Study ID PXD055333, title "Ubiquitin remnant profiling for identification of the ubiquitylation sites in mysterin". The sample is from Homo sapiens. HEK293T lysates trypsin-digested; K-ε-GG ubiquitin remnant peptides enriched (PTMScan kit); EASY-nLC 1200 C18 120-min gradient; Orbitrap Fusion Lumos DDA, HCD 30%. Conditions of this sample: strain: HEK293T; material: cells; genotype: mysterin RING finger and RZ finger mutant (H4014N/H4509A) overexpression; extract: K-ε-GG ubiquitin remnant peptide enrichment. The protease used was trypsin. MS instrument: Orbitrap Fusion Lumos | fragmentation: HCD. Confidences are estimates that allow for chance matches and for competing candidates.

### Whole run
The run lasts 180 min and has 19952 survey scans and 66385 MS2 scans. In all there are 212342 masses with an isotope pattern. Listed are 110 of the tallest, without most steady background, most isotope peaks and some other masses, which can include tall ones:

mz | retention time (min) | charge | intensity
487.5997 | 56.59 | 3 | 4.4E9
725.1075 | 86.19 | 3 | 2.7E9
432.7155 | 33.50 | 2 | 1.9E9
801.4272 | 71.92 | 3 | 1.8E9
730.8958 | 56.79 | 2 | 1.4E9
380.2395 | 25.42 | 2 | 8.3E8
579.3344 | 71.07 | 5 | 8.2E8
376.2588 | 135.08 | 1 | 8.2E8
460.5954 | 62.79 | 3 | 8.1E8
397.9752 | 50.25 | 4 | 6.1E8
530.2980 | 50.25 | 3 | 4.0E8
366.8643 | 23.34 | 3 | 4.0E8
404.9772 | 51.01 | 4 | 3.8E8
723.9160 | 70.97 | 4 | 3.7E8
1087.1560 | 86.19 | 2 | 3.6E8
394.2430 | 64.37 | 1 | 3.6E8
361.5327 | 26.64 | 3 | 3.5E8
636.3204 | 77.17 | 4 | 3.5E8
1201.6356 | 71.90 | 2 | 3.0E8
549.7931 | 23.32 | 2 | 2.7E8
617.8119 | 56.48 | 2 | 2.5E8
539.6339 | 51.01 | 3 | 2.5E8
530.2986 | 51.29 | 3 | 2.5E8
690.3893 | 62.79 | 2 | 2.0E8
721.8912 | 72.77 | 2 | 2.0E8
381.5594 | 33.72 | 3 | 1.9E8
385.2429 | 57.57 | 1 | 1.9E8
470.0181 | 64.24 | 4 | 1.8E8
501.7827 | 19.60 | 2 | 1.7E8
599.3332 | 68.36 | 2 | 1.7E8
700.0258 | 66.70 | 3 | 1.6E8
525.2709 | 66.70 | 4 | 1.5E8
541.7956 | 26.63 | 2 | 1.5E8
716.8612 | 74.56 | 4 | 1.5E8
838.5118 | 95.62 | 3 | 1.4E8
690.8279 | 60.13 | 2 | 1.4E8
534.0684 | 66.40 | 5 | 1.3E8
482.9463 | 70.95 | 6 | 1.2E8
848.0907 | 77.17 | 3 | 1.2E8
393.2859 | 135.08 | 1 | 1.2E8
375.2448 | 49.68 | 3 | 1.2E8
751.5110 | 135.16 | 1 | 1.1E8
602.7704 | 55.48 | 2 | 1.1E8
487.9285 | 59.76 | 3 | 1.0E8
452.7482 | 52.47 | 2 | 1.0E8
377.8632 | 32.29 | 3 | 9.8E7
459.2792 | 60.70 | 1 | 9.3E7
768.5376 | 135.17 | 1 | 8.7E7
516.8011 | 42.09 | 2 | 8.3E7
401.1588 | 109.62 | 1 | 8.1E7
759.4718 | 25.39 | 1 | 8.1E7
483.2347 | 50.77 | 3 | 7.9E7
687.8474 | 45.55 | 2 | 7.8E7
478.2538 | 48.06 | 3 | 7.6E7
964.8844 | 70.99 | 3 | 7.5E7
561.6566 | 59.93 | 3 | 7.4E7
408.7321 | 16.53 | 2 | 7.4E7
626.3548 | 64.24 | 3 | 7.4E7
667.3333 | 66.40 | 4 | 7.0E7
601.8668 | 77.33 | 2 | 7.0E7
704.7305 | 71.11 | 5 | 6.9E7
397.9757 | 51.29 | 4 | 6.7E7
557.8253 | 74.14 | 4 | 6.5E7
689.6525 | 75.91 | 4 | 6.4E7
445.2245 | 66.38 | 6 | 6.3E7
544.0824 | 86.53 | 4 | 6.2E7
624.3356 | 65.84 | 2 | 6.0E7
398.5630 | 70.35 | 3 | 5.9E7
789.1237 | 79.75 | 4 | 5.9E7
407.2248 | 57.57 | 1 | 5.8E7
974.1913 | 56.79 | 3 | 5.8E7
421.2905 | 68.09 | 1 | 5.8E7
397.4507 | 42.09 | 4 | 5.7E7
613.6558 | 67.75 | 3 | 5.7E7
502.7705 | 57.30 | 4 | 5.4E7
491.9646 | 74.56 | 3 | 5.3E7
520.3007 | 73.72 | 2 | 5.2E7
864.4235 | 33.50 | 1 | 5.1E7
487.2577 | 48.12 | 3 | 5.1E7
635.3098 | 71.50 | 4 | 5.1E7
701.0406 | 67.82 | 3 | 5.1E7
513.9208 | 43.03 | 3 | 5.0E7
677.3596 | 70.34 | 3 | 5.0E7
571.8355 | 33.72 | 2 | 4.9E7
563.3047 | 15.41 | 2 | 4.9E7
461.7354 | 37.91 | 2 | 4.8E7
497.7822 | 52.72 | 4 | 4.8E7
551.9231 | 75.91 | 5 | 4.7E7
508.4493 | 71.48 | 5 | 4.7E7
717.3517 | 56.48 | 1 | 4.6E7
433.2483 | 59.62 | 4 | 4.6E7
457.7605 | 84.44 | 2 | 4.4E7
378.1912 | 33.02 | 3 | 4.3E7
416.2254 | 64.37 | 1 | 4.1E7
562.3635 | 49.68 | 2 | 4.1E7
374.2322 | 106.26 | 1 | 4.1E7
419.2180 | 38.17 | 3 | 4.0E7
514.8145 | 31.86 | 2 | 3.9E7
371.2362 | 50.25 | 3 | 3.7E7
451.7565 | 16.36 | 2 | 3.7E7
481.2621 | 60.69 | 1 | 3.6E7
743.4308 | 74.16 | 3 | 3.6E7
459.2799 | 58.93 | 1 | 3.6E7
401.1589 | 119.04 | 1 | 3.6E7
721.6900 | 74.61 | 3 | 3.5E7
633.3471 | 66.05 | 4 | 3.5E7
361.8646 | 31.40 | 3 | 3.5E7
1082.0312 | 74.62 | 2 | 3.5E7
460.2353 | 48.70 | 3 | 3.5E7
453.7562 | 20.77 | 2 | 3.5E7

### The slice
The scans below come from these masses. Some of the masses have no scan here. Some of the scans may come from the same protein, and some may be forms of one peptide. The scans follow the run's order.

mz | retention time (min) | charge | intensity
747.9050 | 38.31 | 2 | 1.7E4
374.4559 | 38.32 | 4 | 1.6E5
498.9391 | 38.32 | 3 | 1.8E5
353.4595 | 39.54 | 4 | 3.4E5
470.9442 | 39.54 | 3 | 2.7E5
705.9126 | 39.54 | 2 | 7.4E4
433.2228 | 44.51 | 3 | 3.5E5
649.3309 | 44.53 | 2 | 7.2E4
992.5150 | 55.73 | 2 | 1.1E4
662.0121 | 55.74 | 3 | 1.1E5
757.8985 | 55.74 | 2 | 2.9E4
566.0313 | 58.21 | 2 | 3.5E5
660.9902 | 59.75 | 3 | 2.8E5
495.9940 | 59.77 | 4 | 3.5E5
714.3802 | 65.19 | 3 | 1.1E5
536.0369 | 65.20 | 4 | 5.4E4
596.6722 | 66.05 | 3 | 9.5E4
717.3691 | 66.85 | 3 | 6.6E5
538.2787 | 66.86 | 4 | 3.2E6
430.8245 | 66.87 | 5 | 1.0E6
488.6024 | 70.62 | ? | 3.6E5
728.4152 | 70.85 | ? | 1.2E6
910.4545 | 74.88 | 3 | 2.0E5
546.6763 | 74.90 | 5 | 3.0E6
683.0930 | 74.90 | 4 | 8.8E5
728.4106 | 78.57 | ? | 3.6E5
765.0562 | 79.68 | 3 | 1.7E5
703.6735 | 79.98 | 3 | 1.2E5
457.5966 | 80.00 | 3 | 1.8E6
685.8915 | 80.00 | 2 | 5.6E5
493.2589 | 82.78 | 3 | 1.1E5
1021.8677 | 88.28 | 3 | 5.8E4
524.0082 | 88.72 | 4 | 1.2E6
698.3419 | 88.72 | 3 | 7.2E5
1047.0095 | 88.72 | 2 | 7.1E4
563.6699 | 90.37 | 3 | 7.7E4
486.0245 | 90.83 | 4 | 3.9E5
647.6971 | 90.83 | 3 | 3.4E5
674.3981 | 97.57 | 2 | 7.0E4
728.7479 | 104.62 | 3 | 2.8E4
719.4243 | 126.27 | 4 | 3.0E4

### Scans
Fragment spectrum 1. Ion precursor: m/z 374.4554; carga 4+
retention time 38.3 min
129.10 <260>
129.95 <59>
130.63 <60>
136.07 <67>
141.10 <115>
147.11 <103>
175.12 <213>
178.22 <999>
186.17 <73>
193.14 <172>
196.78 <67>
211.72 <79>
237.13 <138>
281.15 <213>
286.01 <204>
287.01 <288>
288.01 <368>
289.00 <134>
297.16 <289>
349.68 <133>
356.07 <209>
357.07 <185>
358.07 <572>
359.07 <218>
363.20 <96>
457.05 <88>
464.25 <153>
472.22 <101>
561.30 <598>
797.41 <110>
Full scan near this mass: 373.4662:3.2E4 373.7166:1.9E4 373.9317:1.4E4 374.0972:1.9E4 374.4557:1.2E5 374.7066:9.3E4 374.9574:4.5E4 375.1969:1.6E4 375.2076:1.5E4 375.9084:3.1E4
Interpretation: EGGVLK[GG]VHPTSTR
Posterior probability: 99%
Alternatives: nothing close
Annotation: 175.12 (y1), 281.15 (y5(2+)), 349.68 (y6(2+)), 363.20 (y3), 464.25 (y4), 561.30 (y5)

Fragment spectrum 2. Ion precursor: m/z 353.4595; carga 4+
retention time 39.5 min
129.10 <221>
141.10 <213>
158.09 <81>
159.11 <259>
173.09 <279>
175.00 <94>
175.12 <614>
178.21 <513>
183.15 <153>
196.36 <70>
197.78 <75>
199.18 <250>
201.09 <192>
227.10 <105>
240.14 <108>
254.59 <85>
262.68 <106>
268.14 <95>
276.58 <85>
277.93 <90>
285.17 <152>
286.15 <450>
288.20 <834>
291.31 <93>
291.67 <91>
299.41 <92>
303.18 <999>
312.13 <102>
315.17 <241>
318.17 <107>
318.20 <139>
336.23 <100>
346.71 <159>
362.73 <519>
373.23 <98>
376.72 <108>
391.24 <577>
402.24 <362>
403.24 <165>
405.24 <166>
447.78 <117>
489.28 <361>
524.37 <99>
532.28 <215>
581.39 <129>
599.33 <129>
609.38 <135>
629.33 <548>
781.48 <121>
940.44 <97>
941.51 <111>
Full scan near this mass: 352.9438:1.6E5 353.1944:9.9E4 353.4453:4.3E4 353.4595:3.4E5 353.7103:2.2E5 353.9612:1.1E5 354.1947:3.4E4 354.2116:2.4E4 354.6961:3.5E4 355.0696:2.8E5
Interpretation: AEK[GG]RPILSVQR
Posterior probability: 99%
Alternatives: nothing close
Annotation: 158.09 (y1-NH3), 173.09 (a2), 175.12 (y1), 201.09 (b2), 285.17 (y2-H2O), 286.15 (y2-NH3), 303.18 (y2), 315.17 (internal-SVQ), 402.24 (y3), 405.24 (b6(2+)), 489.28 (y4), 599.33 (b4), 609.38 (internal-K[GG]RPI)

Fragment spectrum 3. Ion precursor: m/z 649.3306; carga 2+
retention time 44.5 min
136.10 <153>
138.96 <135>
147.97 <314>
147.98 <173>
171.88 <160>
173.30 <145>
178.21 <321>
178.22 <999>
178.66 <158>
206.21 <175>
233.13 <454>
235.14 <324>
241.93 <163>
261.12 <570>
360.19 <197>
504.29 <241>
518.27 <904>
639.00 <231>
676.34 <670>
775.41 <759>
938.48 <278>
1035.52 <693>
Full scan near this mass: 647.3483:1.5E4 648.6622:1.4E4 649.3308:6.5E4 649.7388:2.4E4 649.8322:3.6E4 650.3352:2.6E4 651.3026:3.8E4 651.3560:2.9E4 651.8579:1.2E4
Interpretation: YVPYVGDSK[GG]R
Posterior probability: 99%
Alternatives: nothing close
Annotation: 233.13 (internal-PY-CO), 235.14 (a2), 261.12 (internal-PY), 360.19 (b3), 504.29 (y3), 518.27 (y8(2+)), 676.34 (y5), 775.41 (y6), 938.48 (y7), 1035.52 (y8)

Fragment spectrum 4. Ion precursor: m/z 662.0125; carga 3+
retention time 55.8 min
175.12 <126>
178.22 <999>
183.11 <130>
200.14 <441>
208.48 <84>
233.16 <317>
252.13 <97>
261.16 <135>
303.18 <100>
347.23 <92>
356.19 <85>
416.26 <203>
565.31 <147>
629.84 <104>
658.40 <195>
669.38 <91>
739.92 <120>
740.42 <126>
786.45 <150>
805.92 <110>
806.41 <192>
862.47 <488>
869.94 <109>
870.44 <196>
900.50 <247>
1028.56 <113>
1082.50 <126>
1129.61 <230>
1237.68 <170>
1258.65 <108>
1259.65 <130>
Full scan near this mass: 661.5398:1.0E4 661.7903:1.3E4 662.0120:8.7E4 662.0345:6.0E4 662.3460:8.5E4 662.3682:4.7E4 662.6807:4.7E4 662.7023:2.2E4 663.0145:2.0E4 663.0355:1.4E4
Interpretation: NLQQELETQNQK[GG]LQR
Posterior probability: 99%
Alternatives: nothing close
Annotation: 175.12 (y1), 200.14 (a2), 303.18 (y2), 356.19 (b3), 416.26 (y3), 565.31 (y8(2+)), 658.40 (y4), 805.92 (y12-H2O(2+)), 806.41 (y12-NH3(2+)), 869.94 (y13-H2O(2+)), 870.44 (y13-NH3(2+)), 900.50 (y6), 1028.56 (y7), 1129.61 (y8), 1258.65 (y9), 1259.65 (y9 M+1)

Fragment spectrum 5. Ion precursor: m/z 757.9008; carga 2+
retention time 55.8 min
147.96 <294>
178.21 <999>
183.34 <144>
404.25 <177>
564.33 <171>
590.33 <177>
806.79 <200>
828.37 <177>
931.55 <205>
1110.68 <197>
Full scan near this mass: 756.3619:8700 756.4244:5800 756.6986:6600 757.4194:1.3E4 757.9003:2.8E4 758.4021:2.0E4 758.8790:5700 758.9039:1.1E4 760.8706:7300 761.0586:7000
Interpretation: ESNGPVK[GG]VWGSIK
Posterior probability: 90%
Alternatives: nothing close
Annotation: 404.25 (y4), 564.33 (y9(2+)), 590.33 (y5), 931.55 (y7)

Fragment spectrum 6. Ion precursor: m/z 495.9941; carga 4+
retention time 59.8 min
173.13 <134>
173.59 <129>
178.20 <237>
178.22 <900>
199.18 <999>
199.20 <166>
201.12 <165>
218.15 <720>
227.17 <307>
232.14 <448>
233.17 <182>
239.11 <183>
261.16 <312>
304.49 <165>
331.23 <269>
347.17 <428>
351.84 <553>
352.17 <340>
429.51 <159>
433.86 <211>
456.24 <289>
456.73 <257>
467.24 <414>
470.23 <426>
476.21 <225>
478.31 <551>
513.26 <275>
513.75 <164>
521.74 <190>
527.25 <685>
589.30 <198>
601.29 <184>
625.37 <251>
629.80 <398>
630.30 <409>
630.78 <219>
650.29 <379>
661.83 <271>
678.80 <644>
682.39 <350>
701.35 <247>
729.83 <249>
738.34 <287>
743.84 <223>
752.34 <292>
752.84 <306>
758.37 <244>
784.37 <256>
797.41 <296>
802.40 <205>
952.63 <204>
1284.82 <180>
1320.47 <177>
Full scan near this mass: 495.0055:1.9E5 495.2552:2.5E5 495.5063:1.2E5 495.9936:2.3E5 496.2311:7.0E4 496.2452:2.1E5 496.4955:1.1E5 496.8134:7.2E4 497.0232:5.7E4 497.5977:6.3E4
Interpretation: RFYPHTHNMDGFFIAK
Posterior probability: 99%
Alternatives: nothing close
Annotation: 201.12 (y2-NH3), 218.15 (y2), 331.23 (y3), 351.84 (b8(3+)), 352.17 (internal-GFF), 433.86 (b10(3+)), 467.24 (b3), 470.23 (b7(2+)), 478.31 (y4), 527.25 (b8(2+)), 625.37 (y5), 650.29 (b10(2+)), 678.80 (b11(2+)), 682.39 (y6), 701.35 (b5), 752.34 (b12(2+)), 752.84 (b12(2+) M+1), 797.41 (y7), 802.40 (b6)

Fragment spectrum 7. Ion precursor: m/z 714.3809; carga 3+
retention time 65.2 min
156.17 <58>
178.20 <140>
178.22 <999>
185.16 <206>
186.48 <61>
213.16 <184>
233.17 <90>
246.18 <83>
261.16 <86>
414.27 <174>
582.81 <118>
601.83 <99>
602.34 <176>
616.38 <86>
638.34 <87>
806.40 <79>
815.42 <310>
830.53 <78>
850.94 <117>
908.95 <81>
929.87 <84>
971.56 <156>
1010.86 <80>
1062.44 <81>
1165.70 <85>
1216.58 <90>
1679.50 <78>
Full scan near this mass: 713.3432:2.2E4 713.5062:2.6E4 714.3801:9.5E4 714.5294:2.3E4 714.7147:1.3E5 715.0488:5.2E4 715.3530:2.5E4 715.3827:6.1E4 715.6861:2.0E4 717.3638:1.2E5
Interpretation: VLLDAPC[Carbamidomethyl]SGTGVISK[GG]DPAVK
Posterior probability: 90%
Alternatives: nothing close
Annotation: 185.16 (a2), 213.16 (b2), 246.18 (y2), 414.27 (y4), 806.40 (y15-H2O(2+)), 815.42 (y15(2+)), 850.94 (y16(2+)), 971.56 (y8)

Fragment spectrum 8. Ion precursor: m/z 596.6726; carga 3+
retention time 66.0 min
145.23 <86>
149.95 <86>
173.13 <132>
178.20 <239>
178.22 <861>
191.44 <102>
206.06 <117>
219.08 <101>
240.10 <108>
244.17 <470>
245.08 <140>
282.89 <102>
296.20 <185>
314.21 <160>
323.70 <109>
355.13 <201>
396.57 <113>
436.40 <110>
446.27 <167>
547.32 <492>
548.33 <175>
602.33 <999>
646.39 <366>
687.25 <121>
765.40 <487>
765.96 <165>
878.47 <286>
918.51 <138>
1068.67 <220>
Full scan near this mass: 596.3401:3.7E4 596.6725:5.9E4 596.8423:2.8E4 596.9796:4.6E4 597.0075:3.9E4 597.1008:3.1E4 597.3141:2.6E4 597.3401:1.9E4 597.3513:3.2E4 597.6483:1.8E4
Interpretation: IPTYNTPLK[GG]VTSIAR
Posterior probability: 60%
Alternatives: nothing close
Annotation: 323.70 (y6(2+)), 446.27 (y4), 547.32 (y5), 646.39 (y6)

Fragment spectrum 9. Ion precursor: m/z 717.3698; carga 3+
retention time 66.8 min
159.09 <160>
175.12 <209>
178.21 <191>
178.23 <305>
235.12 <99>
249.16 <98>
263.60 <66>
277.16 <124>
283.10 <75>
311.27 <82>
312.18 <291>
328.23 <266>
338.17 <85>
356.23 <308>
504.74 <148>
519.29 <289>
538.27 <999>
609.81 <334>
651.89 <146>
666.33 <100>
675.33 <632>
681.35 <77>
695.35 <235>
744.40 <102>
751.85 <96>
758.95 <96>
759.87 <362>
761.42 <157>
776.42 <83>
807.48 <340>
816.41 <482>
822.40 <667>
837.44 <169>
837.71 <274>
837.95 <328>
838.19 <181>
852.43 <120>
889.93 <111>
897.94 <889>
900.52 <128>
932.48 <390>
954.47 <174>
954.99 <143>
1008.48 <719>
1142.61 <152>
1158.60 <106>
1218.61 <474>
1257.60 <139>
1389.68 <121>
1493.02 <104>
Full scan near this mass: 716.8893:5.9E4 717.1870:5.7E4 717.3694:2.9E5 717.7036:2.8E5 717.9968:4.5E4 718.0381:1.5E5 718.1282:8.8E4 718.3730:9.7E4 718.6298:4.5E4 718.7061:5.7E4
Interpretation: K[GG]LYLEGNPLWFHPEHR
Posterior probability: 99%
Alternatives: nothing close
Annotation: 159.09 (imm W), 175.12 (y1), 235.12 (internal-HP), 249.16 (internal-LY-CO), 277.16 (internal-LY), 312.18 (y2), 328.23 (a2), 338.17 (y5(2+)), 356.23 (b2), 504.74 (y7(2+)), 519.29 (b3), 538.27 (y4), 609.81 (y9(2+)), 675.33 (y5), 681.35 (internal-PLWFH), 695.35 (y11(2+)), 744.40 (b5-NH3), 759.87 (y12(2+)), 761.42 (b5), 816.41 (y13(2+)), 822.40 (y6), 897.94 (y14(2+)), 932.48 (b7), 954.47 (y15(2+)), 1008.48 (y7), 1142.61 (b9), 1218.61 (y9), 1389.68 (y11)

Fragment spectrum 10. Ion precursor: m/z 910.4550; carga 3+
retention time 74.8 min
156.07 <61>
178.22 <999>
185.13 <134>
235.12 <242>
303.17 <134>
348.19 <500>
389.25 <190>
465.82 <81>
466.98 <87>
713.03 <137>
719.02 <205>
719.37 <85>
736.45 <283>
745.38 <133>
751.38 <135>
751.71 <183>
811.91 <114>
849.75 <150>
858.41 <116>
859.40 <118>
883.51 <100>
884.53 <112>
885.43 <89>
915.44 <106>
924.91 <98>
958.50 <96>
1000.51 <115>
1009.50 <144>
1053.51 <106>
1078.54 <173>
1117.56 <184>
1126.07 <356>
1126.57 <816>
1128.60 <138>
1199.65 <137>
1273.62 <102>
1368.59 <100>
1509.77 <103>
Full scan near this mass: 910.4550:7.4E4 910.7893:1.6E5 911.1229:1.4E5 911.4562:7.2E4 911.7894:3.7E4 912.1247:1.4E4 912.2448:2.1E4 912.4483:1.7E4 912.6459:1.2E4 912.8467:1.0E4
Interpretation: LAYMPHTFFIGDHANMFPHLK[GG]K
Posterior probability: 90%
Alternatives: nothing close
Annotation: 185.13 (b2), 348.19 (b3), 389.25 (y2), 736.45 (y5), 858.41 (b15(2+)), 883.51 (y6), 1000.51 (y16-NH3(2+)), 1117.56 (y18-NH3(2+)), 1126.07 (y18(2+)), 1126.57 (y18(2+) M+1), 1128.60 (y8)

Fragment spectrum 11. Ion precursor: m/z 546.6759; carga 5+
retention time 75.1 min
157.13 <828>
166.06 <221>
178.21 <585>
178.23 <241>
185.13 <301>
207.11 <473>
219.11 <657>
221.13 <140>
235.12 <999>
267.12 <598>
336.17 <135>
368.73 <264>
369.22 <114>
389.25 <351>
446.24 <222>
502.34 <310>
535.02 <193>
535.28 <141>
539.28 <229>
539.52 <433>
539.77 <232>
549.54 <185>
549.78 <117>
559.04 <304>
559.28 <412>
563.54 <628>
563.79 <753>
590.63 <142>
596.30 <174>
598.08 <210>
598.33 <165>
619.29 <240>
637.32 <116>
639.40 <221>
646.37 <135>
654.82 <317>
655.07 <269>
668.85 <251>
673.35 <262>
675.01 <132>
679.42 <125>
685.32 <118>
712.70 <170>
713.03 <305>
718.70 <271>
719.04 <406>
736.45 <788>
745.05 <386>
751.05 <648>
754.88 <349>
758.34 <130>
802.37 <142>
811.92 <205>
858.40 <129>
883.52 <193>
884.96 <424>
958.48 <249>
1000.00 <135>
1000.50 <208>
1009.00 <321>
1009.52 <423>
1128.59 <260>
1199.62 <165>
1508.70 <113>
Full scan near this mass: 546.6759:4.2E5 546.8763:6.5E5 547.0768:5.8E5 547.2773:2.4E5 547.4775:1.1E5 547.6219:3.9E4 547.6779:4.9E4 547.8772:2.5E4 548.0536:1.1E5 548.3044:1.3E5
The same neutral mass as scan 10, in a different charge state and at about the same time. Recurring here: scan 10's b2, b15(2+), y2, y5, y6 and y8.
Interpretation: LAYMPHTFFIGDHANMFPHLK[GG]K
Posterior probability: 98%
Alternatives: nothing close
Annotation: 157.13 (a2), 185.13 (b2), 336.17 (internal-PHT), 368.73 (y5(2+)), 389.25 (y2), 446.24 (y10(3+)), 502.34 (y3), 639.40 (y4), 668.85 (y10(2+)), 718.70 (y17(3+)), 719.04 (y17(3+) M+1), 736.45 (y5), 751.05 (y18(3+)), 754.88 (y12(2+)), 858.40 (b15(2+)), 883.52 (y6), 884.96 (y14(2+)), 958.48 (y15(2+)), 1000.00 (y16-H2O(2+)), 1000.50 (y16-NH3(2+)), 1009.00 (y16(2+)), 1128.59 (y8), 1199.62 (y9)

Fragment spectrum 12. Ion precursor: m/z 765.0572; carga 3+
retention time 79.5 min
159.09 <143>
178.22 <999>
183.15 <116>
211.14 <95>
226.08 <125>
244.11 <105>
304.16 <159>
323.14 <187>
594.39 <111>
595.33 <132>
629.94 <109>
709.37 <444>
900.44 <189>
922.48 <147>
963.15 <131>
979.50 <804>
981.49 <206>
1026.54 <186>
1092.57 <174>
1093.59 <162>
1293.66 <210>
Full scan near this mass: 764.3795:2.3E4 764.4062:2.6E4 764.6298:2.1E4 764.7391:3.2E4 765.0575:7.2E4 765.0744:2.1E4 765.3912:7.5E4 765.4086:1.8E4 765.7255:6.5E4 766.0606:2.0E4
Interpretation: QNPLLAEAYSNLGNVYK[GG]ER
Posterior probability: 90%
Alternatives: nothing close
Annotation: 183.15 (internal-PL-CO), 211.14 (internal-PL), 226.08 (b2-NH3), 304.16 (y2), 323.14 (b3-NH3), 709.37 (y4), 922.48 (y6), 979.50 (y7), 1092.57 (y8), 1293.66 (y10)

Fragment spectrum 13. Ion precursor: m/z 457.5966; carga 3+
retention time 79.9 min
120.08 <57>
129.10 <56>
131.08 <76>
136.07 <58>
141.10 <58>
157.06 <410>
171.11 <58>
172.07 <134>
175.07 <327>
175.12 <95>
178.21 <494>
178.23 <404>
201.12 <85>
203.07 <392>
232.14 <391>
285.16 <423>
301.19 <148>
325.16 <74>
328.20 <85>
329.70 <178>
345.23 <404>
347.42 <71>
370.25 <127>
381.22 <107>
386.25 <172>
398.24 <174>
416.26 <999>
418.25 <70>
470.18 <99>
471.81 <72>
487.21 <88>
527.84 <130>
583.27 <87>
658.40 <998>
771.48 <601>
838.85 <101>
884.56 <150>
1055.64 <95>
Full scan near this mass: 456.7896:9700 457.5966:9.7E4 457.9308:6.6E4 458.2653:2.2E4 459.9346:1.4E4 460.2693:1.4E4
Interpretation: SDLGNLLK[GG]ALGR
Posterior probability: 99%
Alternatives: nothing close
Annotation: 171.11 (internal-LG), 172.07 (internal-GN), 175.07 (a2), 175.12 (y1), 203.07 (b2), 232.14 (y2), 285.16 (internal-LGN), 328.20 (y3-NH3), 329.70 (y5(2+)), 345.23 (y3), 386.25 (y6(2+)), 398.24 (internal-LGNL), 416.26 (y4), 470.18 (b5-NH3), 487.21 (b5), 583.27 (b6-NH3), 658.40 (y5), 771.48 (y6), 884.56 (y7), 1055.64 (y9)

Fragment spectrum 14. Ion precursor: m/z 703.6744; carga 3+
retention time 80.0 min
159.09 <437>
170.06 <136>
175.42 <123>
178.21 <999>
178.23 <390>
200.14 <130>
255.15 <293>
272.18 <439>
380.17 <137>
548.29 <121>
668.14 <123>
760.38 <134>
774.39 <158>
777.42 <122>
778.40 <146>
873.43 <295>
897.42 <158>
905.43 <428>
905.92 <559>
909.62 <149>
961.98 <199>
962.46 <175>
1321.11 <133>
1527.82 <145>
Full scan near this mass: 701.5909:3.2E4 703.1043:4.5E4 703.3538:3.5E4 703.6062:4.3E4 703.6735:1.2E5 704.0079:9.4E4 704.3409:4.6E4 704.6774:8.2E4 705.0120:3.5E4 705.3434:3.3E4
Interpretation: WLDM[Oxidation]LNNWDKWMAK[GG]K
Posterior probability: 60%
Alternatives: WLDM[Oxidation]LNNWDKWMAKK[GG] (30%)
Annotation (best match): 159.09 (imm W), 272.18 (a2), 760.38 (y5-NH3), 774.39 (y11(2+)), 777.42 (y5), 873.43 (y13-CH4SO(2+)), 905.43 (y13(2+)), 905.92 (y13(2+) M+1), 961.98 (y14(2+))

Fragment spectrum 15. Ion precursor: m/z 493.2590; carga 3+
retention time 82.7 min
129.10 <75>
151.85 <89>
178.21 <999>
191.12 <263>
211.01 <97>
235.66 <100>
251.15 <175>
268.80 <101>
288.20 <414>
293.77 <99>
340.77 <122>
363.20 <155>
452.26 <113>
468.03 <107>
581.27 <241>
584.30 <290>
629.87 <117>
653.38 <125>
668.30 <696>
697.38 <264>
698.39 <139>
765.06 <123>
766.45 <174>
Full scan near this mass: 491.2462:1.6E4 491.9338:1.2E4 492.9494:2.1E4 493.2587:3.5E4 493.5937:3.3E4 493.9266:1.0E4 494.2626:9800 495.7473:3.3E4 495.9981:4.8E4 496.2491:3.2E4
Interpretation: HLWFLISSMSTR
Posterior probability: 99%
Alternatives: nothing close
Annotation: 251.15 (b2), 363.20 (y3), 581.27 (y5), 584.30 (b4), 668.30 (y6), 697.38 (b5)

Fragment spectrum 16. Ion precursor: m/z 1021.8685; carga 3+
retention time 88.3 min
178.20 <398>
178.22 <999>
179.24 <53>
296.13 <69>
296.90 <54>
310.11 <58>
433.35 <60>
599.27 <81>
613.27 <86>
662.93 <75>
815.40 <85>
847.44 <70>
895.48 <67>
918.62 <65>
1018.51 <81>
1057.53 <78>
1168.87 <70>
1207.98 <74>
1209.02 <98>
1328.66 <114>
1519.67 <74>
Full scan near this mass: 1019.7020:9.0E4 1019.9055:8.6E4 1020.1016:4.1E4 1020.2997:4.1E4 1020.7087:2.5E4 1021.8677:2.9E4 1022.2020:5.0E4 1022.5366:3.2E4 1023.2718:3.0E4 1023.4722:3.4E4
Interpretation: SAHFSTLAIK[GG]QNPLLAEAYSNLGNVYK
Posterior probability: 60%
Alternatives: nothing close
Annotation: 296.13 (b3), 613.27 (b6-H2O), 815.40 (b8), 895.48 (b16-NH3(2+)), 1057.53 (y9), 1328.66 (y12)

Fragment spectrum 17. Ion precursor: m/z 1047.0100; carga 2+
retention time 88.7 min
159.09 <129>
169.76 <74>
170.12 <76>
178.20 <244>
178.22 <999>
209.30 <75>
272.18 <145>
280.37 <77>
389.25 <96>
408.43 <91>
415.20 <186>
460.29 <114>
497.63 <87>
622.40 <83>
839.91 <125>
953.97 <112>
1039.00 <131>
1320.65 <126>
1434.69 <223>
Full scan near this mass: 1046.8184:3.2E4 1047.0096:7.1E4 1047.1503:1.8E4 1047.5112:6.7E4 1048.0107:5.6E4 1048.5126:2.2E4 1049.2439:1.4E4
Interpretation: WLDMLNNWDKWMAK[GG]K
Posterior probability: 85%
Alternatives: nothing close
Annotation: 159.09 (imm W), 272.18 (a2), 389.25 (y2), 415.20 (b3), 460.29 (y3), 839.91 (y12(2+)), 953.97 (y14(2+)), 1320.65 (y9), 1434.69 (y10)

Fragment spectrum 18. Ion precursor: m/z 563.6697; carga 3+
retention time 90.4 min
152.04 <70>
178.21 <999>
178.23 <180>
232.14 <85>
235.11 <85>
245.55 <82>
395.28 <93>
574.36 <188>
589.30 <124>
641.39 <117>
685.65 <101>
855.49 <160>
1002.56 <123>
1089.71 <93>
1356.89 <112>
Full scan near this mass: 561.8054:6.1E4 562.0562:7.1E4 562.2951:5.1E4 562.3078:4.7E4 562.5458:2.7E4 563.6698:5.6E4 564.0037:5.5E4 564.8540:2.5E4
Interpretation: VK[GG]SVLVDFLIGSGLK
Posterior probability: 90%
Alternatives: nothing close
Annotation: 574.36 (y6), 641.39 (b5), 855.49 (b7), 1002.56 (b8)

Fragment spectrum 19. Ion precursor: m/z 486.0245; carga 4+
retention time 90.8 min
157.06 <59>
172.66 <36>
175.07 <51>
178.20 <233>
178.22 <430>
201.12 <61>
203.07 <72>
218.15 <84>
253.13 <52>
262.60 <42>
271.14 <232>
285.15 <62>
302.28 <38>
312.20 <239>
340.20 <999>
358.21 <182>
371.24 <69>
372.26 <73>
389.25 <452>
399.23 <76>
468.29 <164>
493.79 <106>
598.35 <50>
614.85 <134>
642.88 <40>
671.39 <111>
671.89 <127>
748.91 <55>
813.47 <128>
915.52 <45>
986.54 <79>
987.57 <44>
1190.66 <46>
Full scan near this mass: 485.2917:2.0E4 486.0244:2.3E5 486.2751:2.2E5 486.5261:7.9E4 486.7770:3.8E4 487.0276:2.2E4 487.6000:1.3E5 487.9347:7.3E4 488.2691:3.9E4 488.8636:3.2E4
Compared with scan 13, the neutral mass is about 570.30 Da heavier. Shared peaks include that scan's b2. Moved by the same mass, divided by the ion's charge: scan 13's y3 to 915.52 (y8 here), y5(2+) to 614.85 (y10(2+) here), y6(2+) to 671.39 (y11(2+) here).
Interpretation: SDLGNLLK[GG]ALGRLEEAK
Posterior probability: 90%
Alternatives: nothing close
Annotation: 175.07 (a2), 201.12 (y2-NH3), 203.07 (b2), 218.15 (y2), 493.79 (y9(2+)), 614.85 (y10(2+)), 671.39 (y11(2+)), 671.89 (y11(2+) M+1), 813.47 (y14(2+)), 915.52 (y8)

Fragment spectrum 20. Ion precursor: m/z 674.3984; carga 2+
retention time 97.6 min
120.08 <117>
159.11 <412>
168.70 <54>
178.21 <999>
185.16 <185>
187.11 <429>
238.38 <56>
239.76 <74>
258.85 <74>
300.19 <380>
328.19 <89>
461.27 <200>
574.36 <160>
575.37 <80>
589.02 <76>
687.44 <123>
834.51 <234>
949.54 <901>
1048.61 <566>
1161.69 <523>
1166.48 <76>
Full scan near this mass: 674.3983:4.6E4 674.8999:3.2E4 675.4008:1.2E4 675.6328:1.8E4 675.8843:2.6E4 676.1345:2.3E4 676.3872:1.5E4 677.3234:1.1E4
Interpretation: SVLVDFLIGSGLK
Posterior probability: 99%
Alternatives: nothing close
Annotation: 120.08 (imm F), 159.11 (a2), 187.11 (b2), 300.19 (b3), 328.19 (internal-LVD), 461.27 (y5), 574.36 (y6), 687.44 (y7), 834.51 (y8), 949.54 (y9), 1048.61 (y10), 1161.69 (y11)

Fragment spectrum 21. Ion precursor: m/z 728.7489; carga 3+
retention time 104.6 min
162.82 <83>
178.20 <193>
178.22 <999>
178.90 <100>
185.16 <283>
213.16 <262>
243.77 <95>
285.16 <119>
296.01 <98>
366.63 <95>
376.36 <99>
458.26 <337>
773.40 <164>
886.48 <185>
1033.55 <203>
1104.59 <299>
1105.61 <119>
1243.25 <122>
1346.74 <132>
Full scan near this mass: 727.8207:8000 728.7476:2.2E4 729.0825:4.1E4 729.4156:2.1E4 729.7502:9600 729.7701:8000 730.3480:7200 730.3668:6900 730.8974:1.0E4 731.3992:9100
Interpretation: IVLNGIDLK[GG]AFLDSLPDVK
Posterior probability: 90%
Alternatives: nothing close
Annotation: 185.16 (a2), 213.16 (b2), 458.26 (y4), 773.40 (y7), 886.48 (y8), 1033.55 (y9), 1104.59 (y10), 1346.74 (y11)

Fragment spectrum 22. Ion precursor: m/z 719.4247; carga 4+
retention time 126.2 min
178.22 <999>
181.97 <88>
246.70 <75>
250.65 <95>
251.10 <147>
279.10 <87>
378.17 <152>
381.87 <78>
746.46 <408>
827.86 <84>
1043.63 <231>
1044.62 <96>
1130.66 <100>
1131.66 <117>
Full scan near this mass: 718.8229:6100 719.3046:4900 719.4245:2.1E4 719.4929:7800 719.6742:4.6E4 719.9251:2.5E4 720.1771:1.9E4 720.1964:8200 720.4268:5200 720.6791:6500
Interpretation: DYVISLGVVKPLLSFISPSIPITFLR
Posterior probability: 60%
Alternatives: nothing close
Annotation: 251.10 (a2), 279.10 (b2), 378.17 (b3), 746.46 (y6), 1043.63 (y9), 1130.66 (y10)

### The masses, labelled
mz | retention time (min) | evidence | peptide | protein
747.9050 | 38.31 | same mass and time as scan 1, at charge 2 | EGGVLK[GG]VHPTSTR | ISYNA1
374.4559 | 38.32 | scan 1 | EGGVLK[GG]VHPTSTR | ISYNA1
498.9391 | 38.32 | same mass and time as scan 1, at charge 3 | EGGVLK[GG]VHPTSTR | ISYNA1
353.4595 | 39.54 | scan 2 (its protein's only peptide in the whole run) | AEK[GG]RPILSVQR | TMEM104 (rests on one peptide)
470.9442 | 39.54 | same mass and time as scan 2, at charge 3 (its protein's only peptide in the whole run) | AEK[GG]RPILSVQR | TMEM104 (rests on one peptide)
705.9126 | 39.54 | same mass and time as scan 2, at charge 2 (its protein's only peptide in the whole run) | AEK[GG]RPILSVQR | TMEM104 (rests on one peptide)
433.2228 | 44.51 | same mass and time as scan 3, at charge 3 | YVPYVGDSK[GG]R | ISYNA1
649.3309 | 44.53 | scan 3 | YVPYVGDSK[GG]R | ISYNA1
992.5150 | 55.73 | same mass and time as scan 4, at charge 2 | NLQQELETQNQK[GG]LQR | KIF23
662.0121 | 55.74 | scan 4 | NLQQELETQNQK[GG]LQR | KIF23
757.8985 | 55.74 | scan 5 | ESNGPVK[GG]VWGSIK | SOD1
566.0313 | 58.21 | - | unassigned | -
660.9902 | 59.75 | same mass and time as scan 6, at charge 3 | RFYPHTHNMDGFFIAK | NOP2
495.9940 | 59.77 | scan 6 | RFYPHTHNMDGFFIAK | NOP2
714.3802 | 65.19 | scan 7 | VLLDAPC[Carbamidomethyl]SGTGVISK[GG]DPAVK | NOP2
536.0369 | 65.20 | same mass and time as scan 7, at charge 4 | VLLDAPC[Carbamidomethyl]SGTGVISK[GG]DPAVK | NOP2
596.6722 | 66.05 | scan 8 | IPTYNTPLK[GG]VTSIAR (uncertain) | KIF23, if the peptide is right
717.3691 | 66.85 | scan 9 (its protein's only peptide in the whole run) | K[GG]LYLEGNPLWFHPEHR | STK11IP (rests on one peptide)
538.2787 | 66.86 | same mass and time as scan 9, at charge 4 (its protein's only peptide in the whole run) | K[GG]LYLEGNPLWFHPEHR | STK11IP (rests on one peptide)
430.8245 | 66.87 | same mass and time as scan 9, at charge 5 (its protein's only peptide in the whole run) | K[GG]LYLEGNPLWFHPEHR | STK11IP (rests on one peptide)
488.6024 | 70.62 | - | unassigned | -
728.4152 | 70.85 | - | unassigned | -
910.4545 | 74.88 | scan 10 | LAYMPHTFFIGDHANMFPHLK[GG]K | OGT
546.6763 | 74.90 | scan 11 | LAYMPHTFFIGDHANMFPHLK[GG]K | OGT
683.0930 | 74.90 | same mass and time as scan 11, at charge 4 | LAYMPHTFFIGDHANMFPHLK[GG]K | OGT
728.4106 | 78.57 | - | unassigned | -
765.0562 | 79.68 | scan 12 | QNPLLAEAYSNLGNVYK[GG]ER | OGT
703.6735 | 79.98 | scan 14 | WLDM[Oxidation]LNNWDKWMAK[GG]K (site uncertain) | TBC1D10A
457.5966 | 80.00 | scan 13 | SDLGNLLK[GG]ALGR | OGT
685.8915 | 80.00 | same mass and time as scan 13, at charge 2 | SDLGNLLK[GG]ALGR | OGT
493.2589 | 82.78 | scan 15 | HLWFLISSMSTR | UBE3C
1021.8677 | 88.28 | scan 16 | SAHFSTLAIK[GG]QNPLLAEAYSNLGNVYK (uncertain) | OGT, if the peptide is right
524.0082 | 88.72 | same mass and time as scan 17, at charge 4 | WLDMLNNWDKWMAK[GG]K | TBC1D10A
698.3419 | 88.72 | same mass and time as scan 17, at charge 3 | WLDMLNNWDKWMAK[GG]K | TBC1D10A
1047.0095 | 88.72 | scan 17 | WLDMLNNWDKWMAK[GG]K | TBC1D10A
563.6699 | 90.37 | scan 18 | VK[GG]SVLVDFLIGSGLK | ISYNA1
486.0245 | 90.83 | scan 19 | SDLGNLLK[GG]ALGRLEEAK | OGT
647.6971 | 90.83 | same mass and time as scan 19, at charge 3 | SDLGNLLK[GG]ALGRLEEAK | OGT
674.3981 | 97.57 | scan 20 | SVLVDFLIGSGLK | ISYNA1
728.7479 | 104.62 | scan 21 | IVLNGIDLK[GG]AFLDSLPDVK | OGT
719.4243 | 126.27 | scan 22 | DYVISLGVVKPLLSFISPSIPITFLR (uncertain) | KPNA3 (or a close relative), if the peptide is right

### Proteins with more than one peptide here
- Scans 1, 3, 18 and 20: 4 peptides of Inositol-3-phosphate synthase 1 (ISYNA1, Q9NPH2). These scans cover residues 35-47, 311-325 and 385-394 of its 558 residues.
- Scans 6 and 7: 2 peptides of 28S rRNA (cytosine(4447)-C(5))-methyltransferase (NOP2, P46087). These scans cover residues 457-476 and 568-583 of its 812 residues.
- Scans 10, 11, 12, 13, 19 and 21: 5 peptides of UDP-N-acetylglucosamine--peptide N-acetylglucosaminyltransferase 110 kDa subunit (OGT, O15294). These scans cover residues 84-102, 161-177, 696-717 and 734-752 of its 1046 residues. Scan 16 may belong here too.